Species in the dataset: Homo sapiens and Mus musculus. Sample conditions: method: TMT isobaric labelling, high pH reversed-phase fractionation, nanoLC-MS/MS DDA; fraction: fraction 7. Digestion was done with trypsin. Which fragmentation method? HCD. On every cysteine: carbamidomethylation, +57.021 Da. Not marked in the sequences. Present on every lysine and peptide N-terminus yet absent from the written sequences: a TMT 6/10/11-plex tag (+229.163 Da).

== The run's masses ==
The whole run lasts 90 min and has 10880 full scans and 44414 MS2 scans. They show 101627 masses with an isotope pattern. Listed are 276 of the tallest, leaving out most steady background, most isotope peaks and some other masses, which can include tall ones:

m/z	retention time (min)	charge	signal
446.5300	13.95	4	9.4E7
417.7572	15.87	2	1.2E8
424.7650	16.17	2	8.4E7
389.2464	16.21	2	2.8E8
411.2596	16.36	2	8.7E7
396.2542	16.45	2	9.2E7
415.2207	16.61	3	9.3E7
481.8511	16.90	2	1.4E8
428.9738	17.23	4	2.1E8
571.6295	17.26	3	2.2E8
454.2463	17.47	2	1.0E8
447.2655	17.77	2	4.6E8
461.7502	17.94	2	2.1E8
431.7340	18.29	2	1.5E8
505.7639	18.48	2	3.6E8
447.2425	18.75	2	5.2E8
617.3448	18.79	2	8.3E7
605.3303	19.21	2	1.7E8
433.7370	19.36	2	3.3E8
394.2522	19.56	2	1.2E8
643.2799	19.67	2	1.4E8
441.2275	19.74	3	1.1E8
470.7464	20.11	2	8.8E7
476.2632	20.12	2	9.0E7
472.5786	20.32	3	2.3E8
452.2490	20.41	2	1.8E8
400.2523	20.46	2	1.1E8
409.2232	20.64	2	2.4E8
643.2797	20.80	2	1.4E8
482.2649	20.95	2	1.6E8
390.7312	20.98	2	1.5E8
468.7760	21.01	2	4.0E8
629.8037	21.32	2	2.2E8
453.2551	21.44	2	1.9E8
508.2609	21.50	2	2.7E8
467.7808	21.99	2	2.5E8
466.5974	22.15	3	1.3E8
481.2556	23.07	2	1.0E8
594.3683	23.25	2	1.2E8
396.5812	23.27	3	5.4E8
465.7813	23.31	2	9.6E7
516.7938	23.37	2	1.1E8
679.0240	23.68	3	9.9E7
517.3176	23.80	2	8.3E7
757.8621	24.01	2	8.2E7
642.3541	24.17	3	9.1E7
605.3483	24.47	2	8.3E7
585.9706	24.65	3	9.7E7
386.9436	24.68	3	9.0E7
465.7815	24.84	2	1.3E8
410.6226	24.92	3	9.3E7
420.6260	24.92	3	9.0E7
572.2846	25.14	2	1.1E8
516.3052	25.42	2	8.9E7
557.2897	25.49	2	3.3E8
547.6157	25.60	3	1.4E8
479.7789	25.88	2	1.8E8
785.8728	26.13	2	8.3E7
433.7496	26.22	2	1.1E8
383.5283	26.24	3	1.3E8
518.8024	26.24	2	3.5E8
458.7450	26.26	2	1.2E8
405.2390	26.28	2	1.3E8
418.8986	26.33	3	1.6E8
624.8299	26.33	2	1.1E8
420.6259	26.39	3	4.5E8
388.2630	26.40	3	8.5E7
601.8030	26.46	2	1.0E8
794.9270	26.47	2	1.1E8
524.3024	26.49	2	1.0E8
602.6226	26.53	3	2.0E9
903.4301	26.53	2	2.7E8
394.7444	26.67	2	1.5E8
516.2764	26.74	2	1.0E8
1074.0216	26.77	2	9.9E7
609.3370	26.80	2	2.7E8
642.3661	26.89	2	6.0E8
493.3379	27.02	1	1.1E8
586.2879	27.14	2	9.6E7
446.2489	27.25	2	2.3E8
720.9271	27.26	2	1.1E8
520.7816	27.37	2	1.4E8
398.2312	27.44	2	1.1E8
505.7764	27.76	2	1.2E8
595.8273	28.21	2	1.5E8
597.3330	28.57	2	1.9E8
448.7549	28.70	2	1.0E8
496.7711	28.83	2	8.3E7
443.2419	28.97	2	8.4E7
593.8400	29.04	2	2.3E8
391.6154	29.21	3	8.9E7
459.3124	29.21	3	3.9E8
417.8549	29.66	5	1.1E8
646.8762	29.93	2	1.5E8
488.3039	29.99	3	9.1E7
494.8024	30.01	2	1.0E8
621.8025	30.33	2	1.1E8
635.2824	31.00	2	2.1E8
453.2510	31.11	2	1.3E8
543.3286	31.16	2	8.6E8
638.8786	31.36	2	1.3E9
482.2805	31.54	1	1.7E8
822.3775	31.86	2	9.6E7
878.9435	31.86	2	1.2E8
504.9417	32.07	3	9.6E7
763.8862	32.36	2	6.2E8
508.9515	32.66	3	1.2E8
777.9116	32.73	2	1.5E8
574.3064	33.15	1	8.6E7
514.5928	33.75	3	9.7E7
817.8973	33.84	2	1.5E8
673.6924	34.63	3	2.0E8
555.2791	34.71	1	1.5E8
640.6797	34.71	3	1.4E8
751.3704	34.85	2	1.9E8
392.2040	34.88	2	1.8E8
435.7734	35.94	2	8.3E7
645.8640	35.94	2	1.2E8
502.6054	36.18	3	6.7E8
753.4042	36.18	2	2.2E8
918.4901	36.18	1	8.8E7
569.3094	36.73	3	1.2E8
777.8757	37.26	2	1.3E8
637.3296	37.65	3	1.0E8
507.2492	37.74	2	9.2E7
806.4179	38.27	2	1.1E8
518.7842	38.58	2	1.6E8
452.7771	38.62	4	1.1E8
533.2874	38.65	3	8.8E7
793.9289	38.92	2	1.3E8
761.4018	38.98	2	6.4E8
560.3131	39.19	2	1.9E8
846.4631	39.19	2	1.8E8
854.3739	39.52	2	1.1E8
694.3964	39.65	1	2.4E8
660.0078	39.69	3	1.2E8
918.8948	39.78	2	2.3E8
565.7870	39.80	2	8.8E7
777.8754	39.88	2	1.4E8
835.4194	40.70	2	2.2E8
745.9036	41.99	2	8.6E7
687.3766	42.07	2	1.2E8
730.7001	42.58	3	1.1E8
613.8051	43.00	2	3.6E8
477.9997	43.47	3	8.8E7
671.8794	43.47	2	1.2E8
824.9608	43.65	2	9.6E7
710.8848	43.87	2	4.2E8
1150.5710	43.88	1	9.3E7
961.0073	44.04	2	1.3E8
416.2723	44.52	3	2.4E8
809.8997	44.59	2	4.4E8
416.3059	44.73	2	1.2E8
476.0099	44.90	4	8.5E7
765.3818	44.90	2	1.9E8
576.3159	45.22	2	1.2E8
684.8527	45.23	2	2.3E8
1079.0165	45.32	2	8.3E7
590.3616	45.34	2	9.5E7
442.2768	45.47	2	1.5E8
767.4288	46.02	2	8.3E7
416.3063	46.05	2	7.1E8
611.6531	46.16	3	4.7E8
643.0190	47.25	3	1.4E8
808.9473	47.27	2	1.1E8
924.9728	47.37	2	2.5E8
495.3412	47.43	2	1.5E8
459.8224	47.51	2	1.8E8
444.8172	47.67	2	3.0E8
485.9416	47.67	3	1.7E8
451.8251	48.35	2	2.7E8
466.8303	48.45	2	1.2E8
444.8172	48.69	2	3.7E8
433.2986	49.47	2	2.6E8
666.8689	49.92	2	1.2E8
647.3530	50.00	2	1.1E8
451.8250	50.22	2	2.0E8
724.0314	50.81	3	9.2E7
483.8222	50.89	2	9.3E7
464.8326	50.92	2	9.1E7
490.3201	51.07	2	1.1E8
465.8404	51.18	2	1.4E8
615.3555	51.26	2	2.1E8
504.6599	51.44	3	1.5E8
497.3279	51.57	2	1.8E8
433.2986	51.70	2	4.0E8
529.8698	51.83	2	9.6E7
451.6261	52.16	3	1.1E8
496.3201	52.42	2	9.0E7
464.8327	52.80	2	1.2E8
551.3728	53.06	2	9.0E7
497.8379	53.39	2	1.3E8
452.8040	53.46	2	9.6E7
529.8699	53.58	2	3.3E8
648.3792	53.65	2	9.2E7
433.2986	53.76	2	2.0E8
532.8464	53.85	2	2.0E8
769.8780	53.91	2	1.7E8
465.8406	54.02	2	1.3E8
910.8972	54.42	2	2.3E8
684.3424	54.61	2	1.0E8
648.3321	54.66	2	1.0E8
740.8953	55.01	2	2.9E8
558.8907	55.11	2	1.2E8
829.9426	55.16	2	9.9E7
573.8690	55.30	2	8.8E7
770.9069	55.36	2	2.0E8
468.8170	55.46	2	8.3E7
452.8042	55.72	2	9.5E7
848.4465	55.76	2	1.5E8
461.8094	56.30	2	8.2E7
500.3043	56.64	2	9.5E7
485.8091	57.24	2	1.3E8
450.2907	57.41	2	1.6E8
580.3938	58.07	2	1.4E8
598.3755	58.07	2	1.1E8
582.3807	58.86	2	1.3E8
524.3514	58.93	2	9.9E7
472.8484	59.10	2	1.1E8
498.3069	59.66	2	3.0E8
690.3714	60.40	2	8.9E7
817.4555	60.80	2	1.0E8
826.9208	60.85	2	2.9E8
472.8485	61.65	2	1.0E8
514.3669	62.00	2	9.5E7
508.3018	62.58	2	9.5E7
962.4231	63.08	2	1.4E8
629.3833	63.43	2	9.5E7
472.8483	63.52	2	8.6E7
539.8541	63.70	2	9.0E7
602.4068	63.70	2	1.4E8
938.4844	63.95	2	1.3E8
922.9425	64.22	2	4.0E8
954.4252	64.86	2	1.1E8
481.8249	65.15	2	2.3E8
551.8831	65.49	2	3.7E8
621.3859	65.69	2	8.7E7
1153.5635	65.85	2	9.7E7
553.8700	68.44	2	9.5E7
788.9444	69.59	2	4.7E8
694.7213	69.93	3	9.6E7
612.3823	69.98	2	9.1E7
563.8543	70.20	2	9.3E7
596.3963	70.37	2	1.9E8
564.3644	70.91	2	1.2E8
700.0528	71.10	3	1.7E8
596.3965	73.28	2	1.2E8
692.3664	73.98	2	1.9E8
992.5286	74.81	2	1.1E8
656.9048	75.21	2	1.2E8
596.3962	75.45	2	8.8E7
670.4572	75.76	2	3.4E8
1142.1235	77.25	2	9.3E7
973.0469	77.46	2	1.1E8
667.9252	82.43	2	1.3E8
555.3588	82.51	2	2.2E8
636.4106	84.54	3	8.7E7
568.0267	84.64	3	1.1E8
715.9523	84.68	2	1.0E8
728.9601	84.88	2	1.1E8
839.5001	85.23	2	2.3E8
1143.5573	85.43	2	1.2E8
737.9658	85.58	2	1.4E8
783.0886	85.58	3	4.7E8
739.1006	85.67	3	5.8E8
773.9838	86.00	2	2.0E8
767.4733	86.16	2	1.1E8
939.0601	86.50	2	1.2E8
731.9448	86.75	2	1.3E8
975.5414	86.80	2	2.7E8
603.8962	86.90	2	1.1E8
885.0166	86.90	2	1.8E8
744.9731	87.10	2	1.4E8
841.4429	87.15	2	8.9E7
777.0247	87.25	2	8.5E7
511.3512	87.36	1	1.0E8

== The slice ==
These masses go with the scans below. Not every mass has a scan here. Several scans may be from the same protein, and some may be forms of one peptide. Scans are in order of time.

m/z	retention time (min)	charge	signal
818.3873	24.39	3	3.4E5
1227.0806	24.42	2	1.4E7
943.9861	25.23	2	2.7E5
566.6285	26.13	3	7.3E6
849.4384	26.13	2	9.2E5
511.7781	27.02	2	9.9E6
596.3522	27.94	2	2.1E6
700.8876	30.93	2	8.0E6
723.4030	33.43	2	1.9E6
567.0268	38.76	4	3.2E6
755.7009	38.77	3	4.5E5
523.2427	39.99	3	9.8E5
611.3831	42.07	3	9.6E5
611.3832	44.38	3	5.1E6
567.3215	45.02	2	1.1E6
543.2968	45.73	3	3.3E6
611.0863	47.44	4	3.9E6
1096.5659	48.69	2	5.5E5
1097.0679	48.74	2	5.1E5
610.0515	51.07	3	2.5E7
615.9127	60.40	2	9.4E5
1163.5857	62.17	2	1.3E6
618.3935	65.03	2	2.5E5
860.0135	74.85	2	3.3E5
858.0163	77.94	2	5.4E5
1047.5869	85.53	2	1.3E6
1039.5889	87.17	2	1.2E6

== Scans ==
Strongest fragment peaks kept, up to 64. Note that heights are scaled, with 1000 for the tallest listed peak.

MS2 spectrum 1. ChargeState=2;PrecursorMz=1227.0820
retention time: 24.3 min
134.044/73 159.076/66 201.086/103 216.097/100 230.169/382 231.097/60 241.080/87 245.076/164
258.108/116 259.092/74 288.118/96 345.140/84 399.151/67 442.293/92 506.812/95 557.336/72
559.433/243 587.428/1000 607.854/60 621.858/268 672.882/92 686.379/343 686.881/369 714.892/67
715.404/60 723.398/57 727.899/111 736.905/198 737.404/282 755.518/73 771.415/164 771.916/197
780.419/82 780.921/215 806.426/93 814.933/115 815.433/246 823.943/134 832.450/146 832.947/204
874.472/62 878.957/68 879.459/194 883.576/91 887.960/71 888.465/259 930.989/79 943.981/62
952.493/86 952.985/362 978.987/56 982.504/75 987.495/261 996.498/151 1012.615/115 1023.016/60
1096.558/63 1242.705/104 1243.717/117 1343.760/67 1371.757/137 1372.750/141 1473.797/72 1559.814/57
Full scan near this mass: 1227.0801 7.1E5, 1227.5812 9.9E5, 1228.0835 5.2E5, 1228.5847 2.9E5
Best hit: KPAQETEETSSQESAEED (99%)
Interpreted peaks: 134.044 -> y1; 159.076 -> int SA; 201.086 -> int AE; 216.097 -> int SQ; 230.169 -> whole tag; 231.097 -> int ET; 241.080 -> int EE-H2O; 245.076 -> y2-H2O; 258.108 -> int QE; 259.092 -> int EE; 288.118 -> int ESA; 345.140 -> int SQE; 559.433 -> a1; 587.428 -> b1; 727.899 -> b9-H2O++; 736.905 -> b9++; 737.404 -> b9++ isotope; 755.518 -> b3; 771.415 -> b10-H2O++; 771.916 -> b10-NH3++; 780.419 -> b10++; 814.933 -> b11-H2O++; 815.433 -> b11-NH3++; 823.943 -> b11++; 878.957 -> b12-H2O++; 879.459 -> b12-NH3++; 883.576 -> b4; 887.960 -> b12++; 943.981 -> b13-NH3++; 952.493 -> b13++; 987.495 -> b14-NH3++; 1012.615 -> b5; 1023.016 -> b15-NH3++; 1242.705 -> b7; 1243.717 -> b7 isotope; 1343.760 -> a8; 1371.757 -> b8; 1372.750 -> b8 isotope; 1559.814 -> b10

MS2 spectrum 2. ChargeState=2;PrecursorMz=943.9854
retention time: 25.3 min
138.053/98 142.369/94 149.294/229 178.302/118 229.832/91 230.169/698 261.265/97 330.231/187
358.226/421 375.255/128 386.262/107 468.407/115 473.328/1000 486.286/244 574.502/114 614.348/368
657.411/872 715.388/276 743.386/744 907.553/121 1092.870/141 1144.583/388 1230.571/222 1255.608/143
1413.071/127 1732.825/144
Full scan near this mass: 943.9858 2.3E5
Best hit: QQQEPTCEPSPK (99%)
Interpreted peaks: 230.169 -> whole tag; 330.231 -> a1; 358.226 -> b1; 473.328 -> y2; 486.286 -> b2; 614.348 -> b3; 657.411 -> y4; 715.388 -> a4; 743.386 -> b4; 1144.583 -> y8; 1255.608 -> y9-H2O

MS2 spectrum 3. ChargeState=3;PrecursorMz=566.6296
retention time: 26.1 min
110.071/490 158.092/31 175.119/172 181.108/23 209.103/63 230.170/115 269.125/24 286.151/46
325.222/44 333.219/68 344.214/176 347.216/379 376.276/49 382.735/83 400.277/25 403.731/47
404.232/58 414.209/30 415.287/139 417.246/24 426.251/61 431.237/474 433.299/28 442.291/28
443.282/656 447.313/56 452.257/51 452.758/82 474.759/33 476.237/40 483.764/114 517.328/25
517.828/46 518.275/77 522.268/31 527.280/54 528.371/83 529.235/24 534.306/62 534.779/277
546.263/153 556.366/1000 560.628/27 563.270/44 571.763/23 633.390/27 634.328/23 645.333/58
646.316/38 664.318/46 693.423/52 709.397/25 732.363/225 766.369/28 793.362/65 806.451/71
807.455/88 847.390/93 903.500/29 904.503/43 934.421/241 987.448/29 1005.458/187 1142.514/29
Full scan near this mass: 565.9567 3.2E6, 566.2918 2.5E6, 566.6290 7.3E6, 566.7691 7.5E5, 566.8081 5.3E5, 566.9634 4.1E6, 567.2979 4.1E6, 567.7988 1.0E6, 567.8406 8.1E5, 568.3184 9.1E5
Best hit: NVIHASDSVDGAQR (99%)
Interpreted peaks: 110.071 -> imm(H); 158.092 -> y1-NH3; 175.119 -> y1; 181.108 -> int HA-CO; 209.103 -> int HA; 230.170 -> whole tag; 286.151 -> y2-NH3; 344.214 -> b1; 347.216 -> b4++; 382.735 -> b5++; 414.209 -> y4-NH3; 415.287 -> a2; 417.246 -> b6-H2O++; 426.251 -> b6++; 431.237 -> y4; 443.282 -> b2; 474.759 -> b7-H2O++; 483.764 -> b7++; 518.275 -> b8-H2O++; 527.280 -> b8++; 528.371 -> a3; 529.235 -> y5-NH3; 546.263 -> y5; 556.366 -> b3; 560.628 -> p-H2O+++; 571.763 -> y11++; 634.328 -> b10++; 645.333 -> y6; 693.423 -> b4; 732.363 -> y7; 847.390 -> y8; 934.421 -> y9; 987.448 -> y10-H2O; 1005.458 -> y10; 1142.514 -> y11

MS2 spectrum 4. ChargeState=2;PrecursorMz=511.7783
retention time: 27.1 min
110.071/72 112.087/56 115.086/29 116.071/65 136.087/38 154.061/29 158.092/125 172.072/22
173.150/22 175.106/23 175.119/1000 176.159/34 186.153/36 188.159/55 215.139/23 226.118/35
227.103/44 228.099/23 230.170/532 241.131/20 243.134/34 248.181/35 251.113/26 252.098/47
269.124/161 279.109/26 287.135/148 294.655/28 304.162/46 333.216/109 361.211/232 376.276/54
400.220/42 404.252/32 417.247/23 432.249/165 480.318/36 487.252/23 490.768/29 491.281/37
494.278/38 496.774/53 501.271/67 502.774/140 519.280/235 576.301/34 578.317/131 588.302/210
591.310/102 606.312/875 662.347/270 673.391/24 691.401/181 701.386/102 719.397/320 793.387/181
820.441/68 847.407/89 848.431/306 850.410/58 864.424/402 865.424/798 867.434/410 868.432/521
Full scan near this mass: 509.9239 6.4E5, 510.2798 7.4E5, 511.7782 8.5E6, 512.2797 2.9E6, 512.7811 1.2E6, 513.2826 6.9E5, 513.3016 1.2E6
Best hit: unassigned

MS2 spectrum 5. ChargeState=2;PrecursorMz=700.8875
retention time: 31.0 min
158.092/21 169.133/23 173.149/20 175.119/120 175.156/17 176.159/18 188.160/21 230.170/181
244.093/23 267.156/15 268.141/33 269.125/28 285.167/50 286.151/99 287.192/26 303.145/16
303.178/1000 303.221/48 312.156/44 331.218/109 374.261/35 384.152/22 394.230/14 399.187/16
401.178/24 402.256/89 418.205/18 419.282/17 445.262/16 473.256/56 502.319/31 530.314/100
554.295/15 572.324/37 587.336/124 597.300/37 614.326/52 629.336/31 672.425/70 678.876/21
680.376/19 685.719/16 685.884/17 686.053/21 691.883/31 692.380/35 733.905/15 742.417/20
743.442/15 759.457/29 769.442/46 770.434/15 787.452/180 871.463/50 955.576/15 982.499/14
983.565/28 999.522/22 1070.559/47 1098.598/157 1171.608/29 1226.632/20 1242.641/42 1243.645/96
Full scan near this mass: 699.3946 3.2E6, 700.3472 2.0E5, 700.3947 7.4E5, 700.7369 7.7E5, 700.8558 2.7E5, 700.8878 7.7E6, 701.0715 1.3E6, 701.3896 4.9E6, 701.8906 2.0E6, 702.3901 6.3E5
Best hit: TAQGLSPVDQR (99%)
Interpreted peaks: 158.092 -> y1-NH3; 175.119 -> y1; 230.170 -> whole tag; 244.093 -> int DQ; 285.167 -> y2-H2O; 286.151 -> y2-NH3; 303.178 -> y2; 303.221 -> a1; 312.156 -> int PVD; 331.218 -> b1; 374.261 -> a2; 399.187 -> int SPVD; 401.178 -> y3-NH3; 402.256 -> b2; 418.205 -> y3; 502.319 -> a3; 530.314 -> b3; 587.336 -> b4; 597.300 -> y5-NH3; 614.326 -> y5; 691.883 -> p-H2O++; 692.380 -> p-NH3++; 759.457 -> a6; 769.442 -> b6-H2O; 787.452 -> b6; 871.463 -> y8; 955.576 -> a8; 982.499 -> y9-NH3; 983.565 -> b8; 999.522 -> y9; 1070.559 -> y10; 1098.598 -> b9

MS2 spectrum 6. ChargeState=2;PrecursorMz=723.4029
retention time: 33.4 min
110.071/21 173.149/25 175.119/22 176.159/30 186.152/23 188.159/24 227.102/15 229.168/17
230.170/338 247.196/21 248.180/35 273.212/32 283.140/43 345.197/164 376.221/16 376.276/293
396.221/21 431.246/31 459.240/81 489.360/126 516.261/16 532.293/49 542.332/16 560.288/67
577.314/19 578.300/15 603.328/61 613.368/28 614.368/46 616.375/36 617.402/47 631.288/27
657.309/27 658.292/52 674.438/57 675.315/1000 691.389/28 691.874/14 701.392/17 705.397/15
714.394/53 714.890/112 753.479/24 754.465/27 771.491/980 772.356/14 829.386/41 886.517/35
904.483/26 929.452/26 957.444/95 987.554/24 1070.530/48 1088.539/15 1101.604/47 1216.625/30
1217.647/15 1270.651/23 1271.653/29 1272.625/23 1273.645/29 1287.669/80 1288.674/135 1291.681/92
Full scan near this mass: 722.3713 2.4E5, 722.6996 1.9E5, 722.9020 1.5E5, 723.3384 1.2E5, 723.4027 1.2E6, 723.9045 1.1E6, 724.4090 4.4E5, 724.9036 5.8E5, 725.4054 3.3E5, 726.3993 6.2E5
Best hit: DNTDPGQLK (99%)
Interpreted peaks: 230.170 -> whole tag; 283.140 -> int PGQ; 345.197 -> b1; 376.276 -> y1; 396.221 -> int PGQL; 431.246 -> a2; 459.240 -> b2; 489.360 -> y2; 532.293 -> a3; 560.288 -> b3; 657.309 -> b4-H2O; 658.292 -> b4-NH3; 674.438 -> y4; 675.315 -> b4; 714.394 -> p-H2O++; 714.890 -> p-NH3++; 754.465 -> y5-NH3; 771.491 -> y5; 829.386 -> b6; 886.517 -> y6; 929.452 -> a7; 957.444 -> b7; 987.554 -> y7; 1070.530 -> b8; 1101.604 -> y8

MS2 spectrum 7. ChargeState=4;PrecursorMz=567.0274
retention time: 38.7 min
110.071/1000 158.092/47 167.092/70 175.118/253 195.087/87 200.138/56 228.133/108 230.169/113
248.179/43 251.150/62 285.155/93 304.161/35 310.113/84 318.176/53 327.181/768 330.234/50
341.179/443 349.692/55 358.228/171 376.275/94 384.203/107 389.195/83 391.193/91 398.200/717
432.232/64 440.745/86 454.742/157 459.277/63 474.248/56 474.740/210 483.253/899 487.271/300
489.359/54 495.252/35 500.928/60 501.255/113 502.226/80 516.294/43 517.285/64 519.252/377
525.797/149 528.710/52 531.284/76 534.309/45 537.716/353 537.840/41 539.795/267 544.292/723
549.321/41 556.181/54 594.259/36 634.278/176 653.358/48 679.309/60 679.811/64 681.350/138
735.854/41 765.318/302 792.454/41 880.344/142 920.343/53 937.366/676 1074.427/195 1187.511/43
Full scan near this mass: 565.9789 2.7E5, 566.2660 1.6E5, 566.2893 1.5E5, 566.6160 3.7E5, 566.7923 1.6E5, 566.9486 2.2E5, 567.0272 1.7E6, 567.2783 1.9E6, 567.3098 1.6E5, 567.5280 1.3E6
Best hit: QEGHNLGLLHGDMDQSER (99%)
Interpreted peaks: 110.071 -> imm(H); 158.092 -> y1-NH3; 167.092 -> int GH-CO; 175.118 -> y1; 195.087 -> int GH; 200.138 -> int NL-CO; 228.133 -> int NL; 230.169 -> whole tag; 251.150 -> int LH; 285.155 -> int NLG; 304.161 -> y2; 310.113 -> int HGD; 330.234 -> a1; 341.179 -> b4++; 358.228 -> b1; 389.195 -> b5-H2O++; 391.193 -> y3; 398.200 -> b5++; 454.742 -> b6++; 459.277 -> a2; 474.248 -> b7-H2O++; 474.740 -> b7-NH3++; 483.253 -> b7++; 487.271 -> b2; 500.928 -> b12+++; 502.226 -> y4-NH3; 516.294 -> a3; 519.252 -> y4; 528.710 -> y9-H2O++; 531.284 -> b8-NH3++; 537.716 -> y9++; 539.795 -> b8++; 544.292 -> b3; 594.259 -> y10++; 634.278 -> y5; 653.358 -> a4; 679.309 -> y12++; 679.811 -> y12++ isotope; 681.350 -> b4; 735.854 -> y13++; 765.318 -> y6; 880.344 -> y7; 920.343 -> y8-NH3; 937.366 -> y8; 1074.427 -> y9; 1187.511 -> y10

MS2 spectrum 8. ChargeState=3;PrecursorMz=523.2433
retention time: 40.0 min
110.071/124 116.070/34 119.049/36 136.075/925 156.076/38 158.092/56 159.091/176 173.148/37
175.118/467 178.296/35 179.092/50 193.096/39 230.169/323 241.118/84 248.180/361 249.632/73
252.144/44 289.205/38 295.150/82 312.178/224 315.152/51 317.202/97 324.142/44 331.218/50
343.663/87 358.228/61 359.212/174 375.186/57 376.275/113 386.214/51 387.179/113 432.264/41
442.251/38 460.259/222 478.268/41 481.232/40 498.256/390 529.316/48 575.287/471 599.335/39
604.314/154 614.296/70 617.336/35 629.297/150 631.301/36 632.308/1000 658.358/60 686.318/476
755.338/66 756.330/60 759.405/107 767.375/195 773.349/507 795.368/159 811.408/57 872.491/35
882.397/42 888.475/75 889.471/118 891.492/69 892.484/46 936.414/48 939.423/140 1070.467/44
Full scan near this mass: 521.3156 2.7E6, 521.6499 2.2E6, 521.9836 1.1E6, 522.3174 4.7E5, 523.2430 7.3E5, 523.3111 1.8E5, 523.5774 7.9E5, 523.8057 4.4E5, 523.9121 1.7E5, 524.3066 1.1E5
Best hit: ETN(deam)GYSGMWHR (99%)
Interpreted peaks: 110.071 -> imm(H); 136.075 -> imm(Y); 158.092 -> y1-NH3; 159.091 -> imm(W); 175.118 -> y1; 230.169 -> whole tag; 241.118 -> y3-NH3++; 249.632 -> y3++; 295.150 -> y2-NH3; 312.178 -> y2; 315.152 -> y4++; 324.142 -> int WH; 331.218 -> a1; 343.663 -> y5++; 359.212 -> b1; 387.179 -> y6++; 432.264 -> a2; 442.251 -> b2-H2O; 460.259 -> b2; 481.232 -> y3-NH3; 498.256 -> y3; 575.287 -> b3; 604.314 -> a4; 614.296 -> b4-H2O; 629.297 -> y4; 632.308 -> b4; 686.318 -> y5; 755.338 -> y6-H2O; 756.330 -> y6-NH3; 767.375 -> a5; 773.349 -> y6; 795.368 -> b5; 882.397 -> b6; 936.414 -> y7; 939.423 -> b7; 1070.467 -> b8

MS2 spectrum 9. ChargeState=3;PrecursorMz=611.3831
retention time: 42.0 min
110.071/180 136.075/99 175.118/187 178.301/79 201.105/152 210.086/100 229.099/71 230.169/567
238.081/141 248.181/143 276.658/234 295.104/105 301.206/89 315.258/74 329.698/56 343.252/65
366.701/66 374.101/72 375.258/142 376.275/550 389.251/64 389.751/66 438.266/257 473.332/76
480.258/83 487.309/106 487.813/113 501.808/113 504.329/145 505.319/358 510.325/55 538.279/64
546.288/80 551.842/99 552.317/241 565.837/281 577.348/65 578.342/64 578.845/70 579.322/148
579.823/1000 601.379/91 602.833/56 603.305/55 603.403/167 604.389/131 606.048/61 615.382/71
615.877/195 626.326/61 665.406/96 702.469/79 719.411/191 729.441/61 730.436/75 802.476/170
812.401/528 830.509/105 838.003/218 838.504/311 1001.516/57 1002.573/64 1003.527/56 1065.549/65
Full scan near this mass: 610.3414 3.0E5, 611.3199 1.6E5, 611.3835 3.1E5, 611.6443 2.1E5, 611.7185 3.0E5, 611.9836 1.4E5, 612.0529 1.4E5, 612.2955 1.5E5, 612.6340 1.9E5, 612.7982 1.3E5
Best hit: KW(kyn)PQQVVQK (90%)
Interpreted peaks: 230.169 -> whole tag; 376.275 -> y1; 389.251 -> b2++; 487.309 -> y2-NH3; 501.808 -> b4++; 504.329 -> y2; 565.837 -> b5++; 603.403 -> y3; 615.382 -> b6++; 702.469 -> y4

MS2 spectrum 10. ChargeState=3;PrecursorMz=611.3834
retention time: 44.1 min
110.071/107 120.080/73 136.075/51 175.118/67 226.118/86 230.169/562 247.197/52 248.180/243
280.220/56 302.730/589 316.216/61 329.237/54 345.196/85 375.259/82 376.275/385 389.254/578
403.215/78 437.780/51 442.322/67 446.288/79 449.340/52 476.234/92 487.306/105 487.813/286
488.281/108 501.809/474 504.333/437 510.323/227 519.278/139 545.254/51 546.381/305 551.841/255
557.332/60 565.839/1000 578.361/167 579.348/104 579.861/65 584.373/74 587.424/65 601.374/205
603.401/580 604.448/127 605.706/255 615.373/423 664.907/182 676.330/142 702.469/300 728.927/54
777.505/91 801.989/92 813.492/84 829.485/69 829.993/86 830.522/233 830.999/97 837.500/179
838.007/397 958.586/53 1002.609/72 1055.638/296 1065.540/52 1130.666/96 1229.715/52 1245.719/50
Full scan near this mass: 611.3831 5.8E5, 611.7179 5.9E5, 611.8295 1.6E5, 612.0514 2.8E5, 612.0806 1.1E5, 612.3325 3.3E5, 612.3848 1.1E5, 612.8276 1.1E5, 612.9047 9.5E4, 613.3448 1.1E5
Same precursor as scan 9, but 2 min later. Recurring here: scan 9's b2++, b4++, b5++, b6++, y1, y2, y3 and y4.
Best hit: KW(kyn)PQQVVQK (90%)
Interpreted peaks: 226.118 -> int PQ; 230.169 -> whole tag; 376.275 -> y1; 389.254 -> b2++; 437.780 -> b3++; 487.306 -> y2-NH3; 501.809 -> b4++; 504.333 -> y2; 565.839 -> b5++; 587.424 -> b1; 603.401 -> y3; 605.706 -> p-NH3+++; 615.373 -> b6++; 664.907 -> b7++; 702.469 -> y4; 777.505 -> b2; 830.522 -> y5; 958.586 -> y6; 1002.609 -> b4; 1055.638 -> y7; 1130.666 -> b5; 1245.719 -> y8

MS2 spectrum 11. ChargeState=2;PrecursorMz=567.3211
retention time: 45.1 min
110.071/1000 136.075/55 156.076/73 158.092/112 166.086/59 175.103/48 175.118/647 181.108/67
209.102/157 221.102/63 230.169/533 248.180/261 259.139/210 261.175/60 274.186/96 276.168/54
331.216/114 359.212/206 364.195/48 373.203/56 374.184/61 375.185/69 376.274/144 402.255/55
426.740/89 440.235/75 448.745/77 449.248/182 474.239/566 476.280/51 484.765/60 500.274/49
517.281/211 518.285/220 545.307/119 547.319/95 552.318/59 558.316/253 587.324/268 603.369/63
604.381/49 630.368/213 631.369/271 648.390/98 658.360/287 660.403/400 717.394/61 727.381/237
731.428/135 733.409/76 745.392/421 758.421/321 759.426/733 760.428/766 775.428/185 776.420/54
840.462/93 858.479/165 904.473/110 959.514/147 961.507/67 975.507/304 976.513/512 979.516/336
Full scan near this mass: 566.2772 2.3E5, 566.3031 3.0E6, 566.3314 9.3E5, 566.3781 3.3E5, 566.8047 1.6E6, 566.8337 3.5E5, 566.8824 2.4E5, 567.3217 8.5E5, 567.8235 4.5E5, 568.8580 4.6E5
Best hit: EDIASLTR (98%)
Interpreted peaks: 158.092 -> y1-NH3; 175.118 -> y1; 230.169 -> whole tag; 259.139 -> y2-NH3; 276.168 -> y2; 331.216 -> a1; 359.212 -> b1; 474.239 -> b2; 476.280 -> y4; 547.319 -> y5; 558.316 -> p-H2O++; 587.324 -> b3; 630.368 -> a4; 658.360 -> b4; 660.403 -> y6; 717.394 -> a5; 727.381 -> b5-H2O; 745.392 -> b5; 775.428 -> y7; 840.462 -> b6-H2O; 858.479 -> b6; 959.514 -> b7

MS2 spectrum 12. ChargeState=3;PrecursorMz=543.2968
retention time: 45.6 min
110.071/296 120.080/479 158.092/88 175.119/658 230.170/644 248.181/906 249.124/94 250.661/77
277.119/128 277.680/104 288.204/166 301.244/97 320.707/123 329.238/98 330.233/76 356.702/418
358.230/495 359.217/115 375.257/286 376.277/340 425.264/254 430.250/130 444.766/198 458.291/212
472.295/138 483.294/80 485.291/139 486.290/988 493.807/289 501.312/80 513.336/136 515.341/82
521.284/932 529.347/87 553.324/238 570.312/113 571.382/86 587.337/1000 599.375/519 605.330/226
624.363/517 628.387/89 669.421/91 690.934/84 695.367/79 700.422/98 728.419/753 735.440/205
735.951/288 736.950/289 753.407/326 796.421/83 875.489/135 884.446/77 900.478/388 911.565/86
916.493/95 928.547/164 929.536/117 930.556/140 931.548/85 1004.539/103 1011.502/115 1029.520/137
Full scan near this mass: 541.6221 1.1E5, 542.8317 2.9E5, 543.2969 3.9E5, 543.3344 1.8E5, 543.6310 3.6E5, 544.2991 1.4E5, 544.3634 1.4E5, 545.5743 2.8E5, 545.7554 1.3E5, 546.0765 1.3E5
Best hit: QQLEFEAQHIR (99%)
Interpreted peaks: 110.071 -> imm(H); 120.080 -> imm(F); 158.092 -> y1-NH3; 175.119 -> y1; 230.170 -> whole tag; 249.124 -> int EF-CO; 277.119 -> int EF; 288.204 -> y2; 330.233 -> a1; 358.230 -> b1; 425.264 -> y3; 458.291 -> a2; 486.290 -> b2; 553.324 -> y4; 571.382 -> a3; 599.375 -> b3; 624.363 -> y5; 700.422 -> a4; 728.419 -> b4; 753.407 -> y6; 875.489 -> b5; 900.478 -> y7; 1004.539 -> b6; 1011.502 -> y8-H2O; 1029.520 -> y8

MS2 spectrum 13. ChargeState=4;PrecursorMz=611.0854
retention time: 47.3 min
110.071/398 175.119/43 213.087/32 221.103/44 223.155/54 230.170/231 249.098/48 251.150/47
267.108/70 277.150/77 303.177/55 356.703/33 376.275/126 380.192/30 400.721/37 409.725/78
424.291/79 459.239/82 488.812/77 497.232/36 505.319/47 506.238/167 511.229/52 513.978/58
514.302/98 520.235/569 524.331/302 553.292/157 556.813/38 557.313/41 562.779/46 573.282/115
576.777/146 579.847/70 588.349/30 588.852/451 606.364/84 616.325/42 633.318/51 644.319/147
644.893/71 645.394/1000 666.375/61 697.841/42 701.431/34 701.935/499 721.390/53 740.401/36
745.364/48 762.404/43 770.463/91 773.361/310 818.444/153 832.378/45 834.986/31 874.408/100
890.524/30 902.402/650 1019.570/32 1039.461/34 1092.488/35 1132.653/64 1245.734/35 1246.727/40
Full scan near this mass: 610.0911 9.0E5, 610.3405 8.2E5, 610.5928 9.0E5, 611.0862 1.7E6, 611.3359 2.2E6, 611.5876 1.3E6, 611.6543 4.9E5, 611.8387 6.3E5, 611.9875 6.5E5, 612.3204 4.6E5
Best hit: NDNAEEHLLEAENKK (99%)
Interpreted peaks: 110.071 -> imm(H); 223.155 -> int HL-CO; 230.170 -> whole tag; 249.098 -> int EH-H2O; 251.150 -> int HL; 267.108 -> int EH; 376.275 -> y1; 380.192 -> int EHL; 424.291 -> y3++; 459.239 -> b2; 488.812 -> y4++; 511.229 -> b7-H2O++; 513.978 -> y9+++; 520.235 -> b7++; 524.331 -> y5++; 573.282 -> b3; 576.777 -> b8++; 579.847 -> y6-H2O++; 588.852 -> y6++; 616.325 -> a4; 633.318 -> b9++; 644.319 -> b4; 645.394 -> y7++; 697.841 -> b10++; 701.935 -> y8++; 745.364 -> a5; 770.463 -> y9++; 773.361 -> b5; 834.986 -> y10++; 874.408 -> a6; 902.402 -> b6; 1039.461 -> b7

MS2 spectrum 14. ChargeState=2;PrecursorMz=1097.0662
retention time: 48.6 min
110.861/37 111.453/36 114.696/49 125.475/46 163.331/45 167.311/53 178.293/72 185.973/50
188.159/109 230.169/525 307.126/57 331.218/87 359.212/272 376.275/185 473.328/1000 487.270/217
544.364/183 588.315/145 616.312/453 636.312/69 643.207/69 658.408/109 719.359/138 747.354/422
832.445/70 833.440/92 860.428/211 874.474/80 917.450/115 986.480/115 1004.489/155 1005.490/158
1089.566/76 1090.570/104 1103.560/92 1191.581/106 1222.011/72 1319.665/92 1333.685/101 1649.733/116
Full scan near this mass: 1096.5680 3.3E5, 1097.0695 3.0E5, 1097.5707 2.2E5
Best hit: EQEMIGSVSQSENAPK isolated at M+1 (98%)
Interpreted peaks: 230.169 -> whole tag; 331.218 -> a1; 359.212 -> b1; 376.275 -> y1; 473.328 -> y2; 487.270 -> b2; 544.364 -> y3; 588.315 -> a3; 616.312 -> b3; 658.408 -> y4; 719.359 -> a4; 747.354 -> b4; 832.445 -> a5; 860.428 -> b5; 874.474 -> y6; 917.450 -> b6; 986.480 -> b7-H2O; 1004.489 -> b7; 1005.490 -> b7 isotope; 1089.566 -> y8; 1090.570 -> y8 isotope; 1103.560 -> b8

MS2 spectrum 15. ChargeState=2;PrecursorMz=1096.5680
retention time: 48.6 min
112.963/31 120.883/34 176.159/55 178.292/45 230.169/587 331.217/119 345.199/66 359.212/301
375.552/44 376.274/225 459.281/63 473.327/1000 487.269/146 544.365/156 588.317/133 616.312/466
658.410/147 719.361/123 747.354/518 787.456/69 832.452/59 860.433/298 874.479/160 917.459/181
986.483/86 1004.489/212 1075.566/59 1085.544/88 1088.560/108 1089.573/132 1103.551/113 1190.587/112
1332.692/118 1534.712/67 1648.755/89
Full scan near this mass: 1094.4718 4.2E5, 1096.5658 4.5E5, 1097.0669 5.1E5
Best hit: EQEMIGSVSQSENAPK (99%)
Interpreted peaks: 230.169 -> whole tag; 331.217 -> a1; 359.212 -> b1; 376.274 -> y1; 459.281 -> a2; 473.327 -> y2; 487.269 -> b2; 544.365 -> y3; 588.317 -> a3; 616.312 -> b3; 658.410 -> y4; 719.361 -> a4; 747.354 -> b4; 787.456 -> y5; 860.433 -> b5; 874.479 -> y6; 917.459 -> b6; 986.483 -> b7-H2O; 1004.489 -> b7; 1075.566 -> a8; 1085.544 -> b8-H2O; 1089.573 -> y8; 1103.551 -> b8; 1190.587 -> b9; 1332.692 -> y11; 1534.712 -> b12; 1648.755 -> b13

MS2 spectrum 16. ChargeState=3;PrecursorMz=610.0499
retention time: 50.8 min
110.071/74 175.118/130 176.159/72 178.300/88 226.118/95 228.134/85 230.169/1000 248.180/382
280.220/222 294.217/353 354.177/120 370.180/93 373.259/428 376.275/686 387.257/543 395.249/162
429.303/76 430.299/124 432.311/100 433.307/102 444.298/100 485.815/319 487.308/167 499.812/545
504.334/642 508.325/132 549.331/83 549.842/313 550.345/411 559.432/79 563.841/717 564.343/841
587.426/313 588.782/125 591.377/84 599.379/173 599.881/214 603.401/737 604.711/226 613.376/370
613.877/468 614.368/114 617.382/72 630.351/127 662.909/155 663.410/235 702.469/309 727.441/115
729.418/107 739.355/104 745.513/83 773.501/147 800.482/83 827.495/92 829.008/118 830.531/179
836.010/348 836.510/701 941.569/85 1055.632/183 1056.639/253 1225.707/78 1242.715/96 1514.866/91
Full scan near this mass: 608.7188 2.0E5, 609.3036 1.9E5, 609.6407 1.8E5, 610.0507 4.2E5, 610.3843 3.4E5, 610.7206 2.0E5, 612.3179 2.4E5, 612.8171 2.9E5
Relative to scan 9, the neutral mass is about 4.00 Da lighter. Recurring here: that scan's y1, y2, y3 and y4. Shifted by that mass, divided by the ion's charge: scan 9's b2++ to 387.257, b4++ to 499.812, b5++ to 563.841, b6++ to 613.376.
Best hit: KWPQQVVQK (99%)
Interpreted peaks: 230.169 -> whole tag; 294.217 -> b1++; 354.177 -> int PQQ; 376.275 -> y1; 387.257 -> b2++; 487.308 -> y2-NH3; 499.812 -> b4++; 504.334 -> y2; 559.432 -> a1; 563.841 -> b5++; 564.343 -> b5++ isotope; 587.426 -> b1; 603.401 -> y3; 613.376 -> b6++; 613.877 -> b6++ isotope; 662.909 -> b7++; 663.410 -> b7++ isotope; 702.469 -> y4; 745.513 -> a2; 773.501 -> b2; 830.531 -> y5; 1055.632 -> y7

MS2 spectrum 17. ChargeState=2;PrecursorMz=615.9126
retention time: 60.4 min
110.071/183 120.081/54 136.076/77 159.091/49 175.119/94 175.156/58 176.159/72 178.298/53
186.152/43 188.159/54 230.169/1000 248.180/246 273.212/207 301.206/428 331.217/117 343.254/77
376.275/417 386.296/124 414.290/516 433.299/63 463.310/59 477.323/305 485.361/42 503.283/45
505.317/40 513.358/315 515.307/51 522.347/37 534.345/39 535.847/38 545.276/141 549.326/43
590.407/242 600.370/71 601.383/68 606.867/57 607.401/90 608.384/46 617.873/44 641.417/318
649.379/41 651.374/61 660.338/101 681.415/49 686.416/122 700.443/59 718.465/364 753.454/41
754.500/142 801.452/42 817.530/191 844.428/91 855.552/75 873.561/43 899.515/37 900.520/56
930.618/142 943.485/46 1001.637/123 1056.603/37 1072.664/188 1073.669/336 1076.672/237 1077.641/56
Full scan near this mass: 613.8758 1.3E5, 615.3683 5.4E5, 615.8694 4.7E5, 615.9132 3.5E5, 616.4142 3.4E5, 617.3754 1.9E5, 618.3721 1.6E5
Best hit: ALVQLTK (99%)
Interpreted peaks: 230.169 -> whole tag; 273.212 -> a1; 301.206 -> b1; 376.275 -> y1; 386.296 -> a2; 414.290 -> b2; 477.323 -> y2; 485.361 -> a3; 513.358 -> b3; 590.407 -> y3; 607.401 -> p-NH3++; 641.417 -> b4; 718.465 -> y4; 754.500 -> b5; 817.530 -> y5; 855.552 -> b6; 930.618 -> y6

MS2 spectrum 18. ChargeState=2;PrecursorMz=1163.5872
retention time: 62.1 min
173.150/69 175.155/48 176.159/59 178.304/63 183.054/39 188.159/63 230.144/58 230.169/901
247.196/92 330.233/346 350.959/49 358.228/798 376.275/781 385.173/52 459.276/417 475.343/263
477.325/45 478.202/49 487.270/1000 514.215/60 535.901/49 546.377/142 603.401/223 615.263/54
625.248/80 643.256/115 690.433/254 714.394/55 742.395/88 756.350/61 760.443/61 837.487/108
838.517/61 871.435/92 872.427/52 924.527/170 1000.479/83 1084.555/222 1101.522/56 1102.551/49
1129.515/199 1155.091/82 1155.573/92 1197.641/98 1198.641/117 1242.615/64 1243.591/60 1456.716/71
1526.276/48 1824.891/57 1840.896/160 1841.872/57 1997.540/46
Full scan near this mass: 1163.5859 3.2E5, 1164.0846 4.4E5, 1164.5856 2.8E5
Best hit: QEPGTEEEICSFSGAVK (99%)
Interpreted peaks: 230.169 -> whole tag; 330.233 -> a1; 358.228 -> b1; 376.275 -> y1; 385.173 -> int EPGT; 459.276 -> a2; 475.343 -> y2; 487.270 -> b2; 514.215 -> int PGTEE; 546.377 -> y3; 603.401 -> y4; 643.256 -> int PGTEEE; 690.433 -> y5; 714.394 -> a5; 742.395 -> b5; 837.487 -> y6; 871.435 -> b6; 924.527 -> y7; 1000.479 -> b7; 1084.555 -> y8; 1101.522 -> a8; 1129.515 -> b8; 1197.641 -> y9; 1198.641 -> y9 isotope; 1242.615 -> b9

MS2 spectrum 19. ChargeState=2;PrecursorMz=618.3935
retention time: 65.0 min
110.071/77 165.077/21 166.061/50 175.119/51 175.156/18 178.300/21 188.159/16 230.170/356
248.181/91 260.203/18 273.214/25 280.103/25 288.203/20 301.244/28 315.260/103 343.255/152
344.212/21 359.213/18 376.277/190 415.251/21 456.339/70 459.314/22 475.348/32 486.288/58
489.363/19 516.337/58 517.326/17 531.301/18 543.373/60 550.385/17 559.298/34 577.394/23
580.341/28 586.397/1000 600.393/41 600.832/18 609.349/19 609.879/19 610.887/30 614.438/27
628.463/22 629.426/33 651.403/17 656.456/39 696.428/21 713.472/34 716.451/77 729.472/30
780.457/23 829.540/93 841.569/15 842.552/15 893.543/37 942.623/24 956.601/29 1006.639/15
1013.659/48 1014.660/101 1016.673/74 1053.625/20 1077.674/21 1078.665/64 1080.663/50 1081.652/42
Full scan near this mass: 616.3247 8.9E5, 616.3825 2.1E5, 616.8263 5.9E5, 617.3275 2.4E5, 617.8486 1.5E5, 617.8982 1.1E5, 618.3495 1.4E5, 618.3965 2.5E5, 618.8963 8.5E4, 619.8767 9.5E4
Best hit: ILSLGM(ox)K (80%) / LLSLGM(ox)K (15%)
Mass alone cannot separate the I and L versions.
Interpreted peaks (first sequence): 230.170 -> whole tag; 315.260 -> a1; 343.255 -> b1; 376.277 -> y1; 456.339 -> b2; 459.314 -> y2-CH4SO; 516.337 -> y3-CH4SO; 543.373 -> b3; 580.341 -> y3; 586.397 -> p-CH4SO++; 609.879 -> p-NH3++; 628.463 -> a4; 656.456 -> b4; 713.472 -> b5; 716.451 -> y5-CH4SO; 780.457 -> y5; 829.540 -> y6-CH4SO; 893.543 -> y6

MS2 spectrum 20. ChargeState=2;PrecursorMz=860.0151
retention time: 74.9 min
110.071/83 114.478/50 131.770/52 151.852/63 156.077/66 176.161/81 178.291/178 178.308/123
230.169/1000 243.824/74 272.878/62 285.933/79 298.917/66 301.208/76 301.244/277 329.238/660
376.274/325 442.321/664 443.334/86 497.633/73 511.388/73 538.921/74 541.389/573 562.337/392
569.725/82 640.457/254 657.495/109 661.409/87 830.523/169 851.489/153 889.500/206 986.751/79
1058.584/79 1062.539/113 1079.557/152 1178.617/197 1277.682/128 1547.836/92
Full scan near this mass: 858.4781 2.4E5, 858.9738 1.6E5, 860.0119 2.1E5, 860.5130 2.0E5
Best hit: VIVVW(kyn)NNVGEK (90%)
Interpreted peaks: 230.169 -> whole tag; 301.244 -> a1; 329.238 -> b1; 376.274 -> y1; 442.321 -> b2; 541.389 -> b3; 562.337 -> y3; 640.457 -> b4; 661.409 -> y4; 830.523 -> b5; 851.489 -> p-NH3++; 889.500 -> y6; 1062.539 -> y7-NH3; 1079.557 -> y7; 1178.617 -> y8; 1277.682 -> y9

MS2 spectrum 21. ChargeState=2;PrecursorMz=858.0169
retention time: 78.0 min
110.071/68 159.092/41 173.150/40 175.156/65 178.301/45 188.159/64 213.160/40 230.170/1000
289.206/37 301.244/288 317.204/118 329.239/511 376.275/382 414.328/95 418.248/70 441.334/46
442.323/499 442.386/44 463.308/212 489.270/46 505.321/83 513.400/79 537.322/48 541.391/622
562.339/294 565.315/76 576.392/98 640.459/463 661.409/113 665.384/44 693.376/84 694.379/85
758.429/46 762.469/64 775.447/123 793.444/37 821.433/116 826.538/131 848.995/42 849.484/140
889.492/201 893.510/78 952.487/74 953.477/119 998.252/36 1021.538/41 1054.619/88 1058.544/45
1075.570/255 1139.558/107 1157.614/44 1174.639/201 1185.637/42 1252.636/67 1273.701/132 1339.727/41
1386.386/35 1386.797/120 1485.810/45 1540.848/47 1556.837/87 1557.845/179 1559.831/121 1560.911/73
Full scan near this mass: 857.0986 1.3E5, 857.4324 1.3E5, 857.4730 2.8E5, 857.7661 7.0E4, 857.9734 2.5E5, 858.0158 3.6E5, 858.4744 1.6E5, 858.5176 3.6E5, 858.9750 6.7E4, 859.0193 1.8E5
Compared with scan 20, the neutral mass is about 4.00 Da lighter. Recurring here: that scan's b1, b2, b3, b4, y1, y3, y4 and y6. Shifted by that mass: scan 20's b5 to 826.538, y7 to 1075.570, y8 to 1174.639, y9 to 1273.701.
Best hit: VIVVWNNVGEK (99%)
Interpreted peaks: 159.092 -> imm(W); 213.160 -> int IV; 230.170 -> whole tag; 301.244 -> a1; 329.239 -> b1; 376.275 -> y1; 414.328 -> a2; 442.323 -> b2; 505.321 -> y2; 513.400 -> a3; 541.391 -> b3; 562.339 -> y3; 640.459 -> b4; 661.409 -> y4; 758.429 -> y5-NH3; 775.447 -> y5; 826.538 -> b5; 889.492 -> y6; 1054.619 -> b7; 1058.544 -> y7-NH3; 1075.570 -> y7; 1157.614 -> y8-NH3; 1174.639 -> y8; 1273.701 -> y9; 1386.797 -> y10

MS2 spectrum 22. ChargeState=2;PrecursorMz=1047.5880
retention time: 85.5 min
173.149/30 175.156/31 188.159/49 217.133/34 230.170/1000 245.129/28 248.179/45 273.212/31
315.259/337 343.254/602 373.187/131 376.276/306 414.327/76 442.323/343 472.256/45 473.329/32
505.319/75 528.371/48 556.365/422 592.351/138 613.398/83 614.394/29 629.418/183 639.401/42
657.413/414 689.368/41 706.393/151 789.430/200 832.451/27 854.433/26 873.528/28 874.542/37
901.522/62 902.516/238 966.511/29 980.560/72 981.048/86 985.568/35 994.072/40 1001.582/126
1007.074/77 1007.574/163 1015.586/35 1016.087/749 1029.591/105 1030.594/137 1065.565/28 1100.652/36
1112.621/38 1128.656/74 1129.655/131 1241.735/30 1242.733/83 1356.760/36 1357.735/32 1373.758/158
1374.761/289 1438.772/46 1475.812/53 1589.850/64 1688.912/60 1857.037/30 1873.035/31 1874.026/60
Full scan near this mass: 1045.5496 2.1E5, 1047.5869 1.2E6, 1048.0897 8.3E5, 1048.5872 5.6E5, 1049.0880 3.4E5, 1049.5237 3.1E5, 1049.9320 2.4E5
Best hit: IVNTPFQVLM(ox)NSEK (99%)
Interpreted peaks: 217.133 -> int PF-CO; 230.170 -> whole tag; 245.129 -> int PF; 315.259 -> a1; 343.254 -> b1; 373.187 -> int PFQ; 376.276 -> y1; 414.327 -> a2; 442.323 -> b2; 472.256 -> int PFQV; 505.319 -> y2; 528.371 -> a3; 556.365 -> b3; 592.351 -> y3; 629.418 -> a4; 639.401 -> b4-H2O; 657.413 -> b4; 689.368 -> y4-NH3; 706.393 -> y4; 789.430 -> y5-CH4SO; 902.516 -> y6-CH4SO; 966.511 -> y6; 1001.582 -> y7-CH4SO; 1015.586 -> p-CH4SO++; 1029.591 -> b7; 1128.656 -> b8; 1241.735 -> b9; 1373.758 -> y10-CH4SO; 1589.850 -> b12

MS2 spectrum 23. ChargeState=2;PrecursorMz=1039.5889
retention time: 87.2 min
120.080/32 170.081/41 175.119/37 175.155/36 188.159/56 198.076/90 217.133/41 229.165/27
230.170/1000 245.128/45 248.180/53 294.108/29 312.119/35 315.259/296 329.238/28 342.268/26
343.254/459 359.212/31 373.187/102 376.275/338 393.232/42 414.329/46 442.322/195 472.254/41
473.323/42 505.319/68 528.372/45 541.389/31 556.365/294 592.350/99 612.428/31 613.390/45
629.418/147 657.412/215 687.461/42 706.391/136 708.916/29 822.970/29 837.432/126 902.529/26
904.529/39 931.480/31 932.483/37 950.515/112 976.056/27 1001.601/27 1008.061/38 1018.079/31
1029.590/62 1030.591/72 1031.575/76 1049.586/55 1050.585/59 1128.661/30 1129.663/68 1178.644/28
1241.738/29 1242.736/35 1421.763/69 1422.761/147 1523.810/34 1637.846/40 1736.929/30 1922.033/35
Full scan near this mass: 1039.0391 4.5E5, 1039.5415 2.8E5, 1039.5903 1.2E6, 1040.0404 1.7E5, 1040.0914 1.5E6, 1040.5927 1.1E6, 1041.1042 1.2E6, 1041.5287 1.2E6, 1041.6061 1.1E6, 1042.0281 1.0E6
Relative to scan 22, the neutral mass is about 16.00 Da lighter. Shared peaks include that scan's b4, b7, b8, b9, y1, y2, y3 and y4. Shifted by that mass: that scan's y6 to 950.515.
Best hit: IVNTPFQVLMNSEK (99%)
Interpreted peaks: 120.080 -> imm(F); 217.133 -> int PF-CO; 230.170 -> whole tag; 245.128 -> int PF; 315.259 -> a1; 343.254 -> b1; 373.187 -> int PFQ; 376.275 -> y1; 414.329 -> a2; 442.322 -> b2; 472.254 -> int PFQV; 505.319 -> y2; 528.372 -> a3; 556.365 -> b3; 592.350 -> y3; 629.418 -> a4; 657.412 -> b4; 706.391 -> y4; 837.432 -> y5; 950.515 -> y6; 1001.601 -> a7; 1029.590 -> b7; 1030.591 -> p-H2O++; 1031.575 -> y7-H2O; 1049.586 -> y7; 1050.585 -> y7 isotope; 1128.661 -> b8; 1241.738 -> b9; 1242.736 -> b9 isotope; 1421.763 -> y10

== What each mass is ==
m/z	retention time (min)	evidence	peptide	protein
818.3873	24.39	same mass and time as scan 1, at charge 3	KPAQETEETSSQESAEED	Hmga2
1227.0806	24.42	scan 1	KPAQETEETSSQESAEED	Hmga2
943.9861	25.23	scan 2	QQQEPTCEPSPK	Hmga2
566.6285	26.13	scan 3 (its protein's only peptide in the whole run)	NVIHASDSVDGAQR	Nme4 (rests on one peptide)
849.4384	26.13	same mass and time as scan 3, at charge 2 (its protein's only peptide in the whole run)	NVIHASDSVDGAQR	Nme4 (rests on one peptide)
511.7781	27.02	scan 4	unassigned	-
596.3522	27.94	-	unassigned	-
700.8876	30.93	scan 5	TAQGLSPVDQR	Trim33
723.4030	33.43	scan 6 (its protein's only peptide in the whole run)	DNTDPGQLK	Orc5 (rests on one peptide)
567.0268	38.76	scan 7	QEGHNLGLLHGDMDQSER	Ddx42
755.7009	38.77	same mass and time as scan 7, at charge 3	QEGHNLGLLHGDMDQSER	Ddx42
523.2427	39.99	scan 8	ETN(deam)GYSGMWHR	Extl2
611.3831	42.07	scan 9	KW(kyn)PQQVVQK	Hmga2
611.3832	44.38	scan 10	KW(kyn)PQQVVQK	Hmga2
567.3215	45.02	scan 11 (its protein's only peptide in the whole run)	EDIASLTR	Mrfap1 (rests on one peptide)
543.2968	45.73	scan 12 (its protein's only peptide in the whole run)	QQLEFEAQHIR	Apc2 (rests on one peptide)
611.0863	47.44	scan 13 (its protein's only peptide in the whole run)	NDNAEEHLLEAENKK	Bcap29 (rests on one peptide)
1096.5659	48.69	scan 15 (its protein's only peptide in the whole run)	EQEMIGSVSQSENAPK	Sorcs3 (rests on one peptide)
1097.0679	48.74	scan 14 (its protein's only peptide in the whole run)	EQEMIGSVSQSENAPK isolated at M+1	Sorcs3 (rests on one peptide)
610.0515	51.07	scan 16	KWPQQVVQK	Hmga2
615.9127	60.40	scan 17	ALVQLTK	Gemin4
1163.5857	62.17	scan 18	QEPGTEEEICSFSGAVK	Trim33
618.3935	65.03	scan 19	ILSLGM(ox)K (I or L uncertain)	Gemin4
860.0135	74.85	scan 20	VIVVW(kyn)NNVGEK	Extl2
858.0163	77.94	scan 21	VIVVWNNVGEK	Extl2
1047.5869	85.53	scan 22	IVNTPFQVLM(ox)NSEK	Tm9sf4
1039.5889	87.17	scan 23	IVNTPFQVLMNSEK	Tm9sf4

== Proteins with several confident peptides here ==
- Scans 1, 2, 9, 10 and 16: 3 peptides of High mobility group protein HMGI-C (Hmga2, P52927). These scans cover residues 35-46 and 82-108 of its 108 residues.
- Scans 5 and 18: 2 peptides of E3 ubiquitin-protein ligase TRIM33 (Trim33, Q99PP7). These scans cover residues 792-808 and 969-979 of its 1142 residues.
- Scans 8, 20 and 21: 2 peptides of Exostosin-like 2 (Extl2, Q9ES89). These scans cover residues 96-106 and 276-286 of its 330 residues.
- Scans 17 and 19: 2 peptides of Gem (Nuclear organelle) associated protein 4 (Gemin4, Q6P6L6). These scans cover residues 30-36 and 230-236 of its 1058 residues.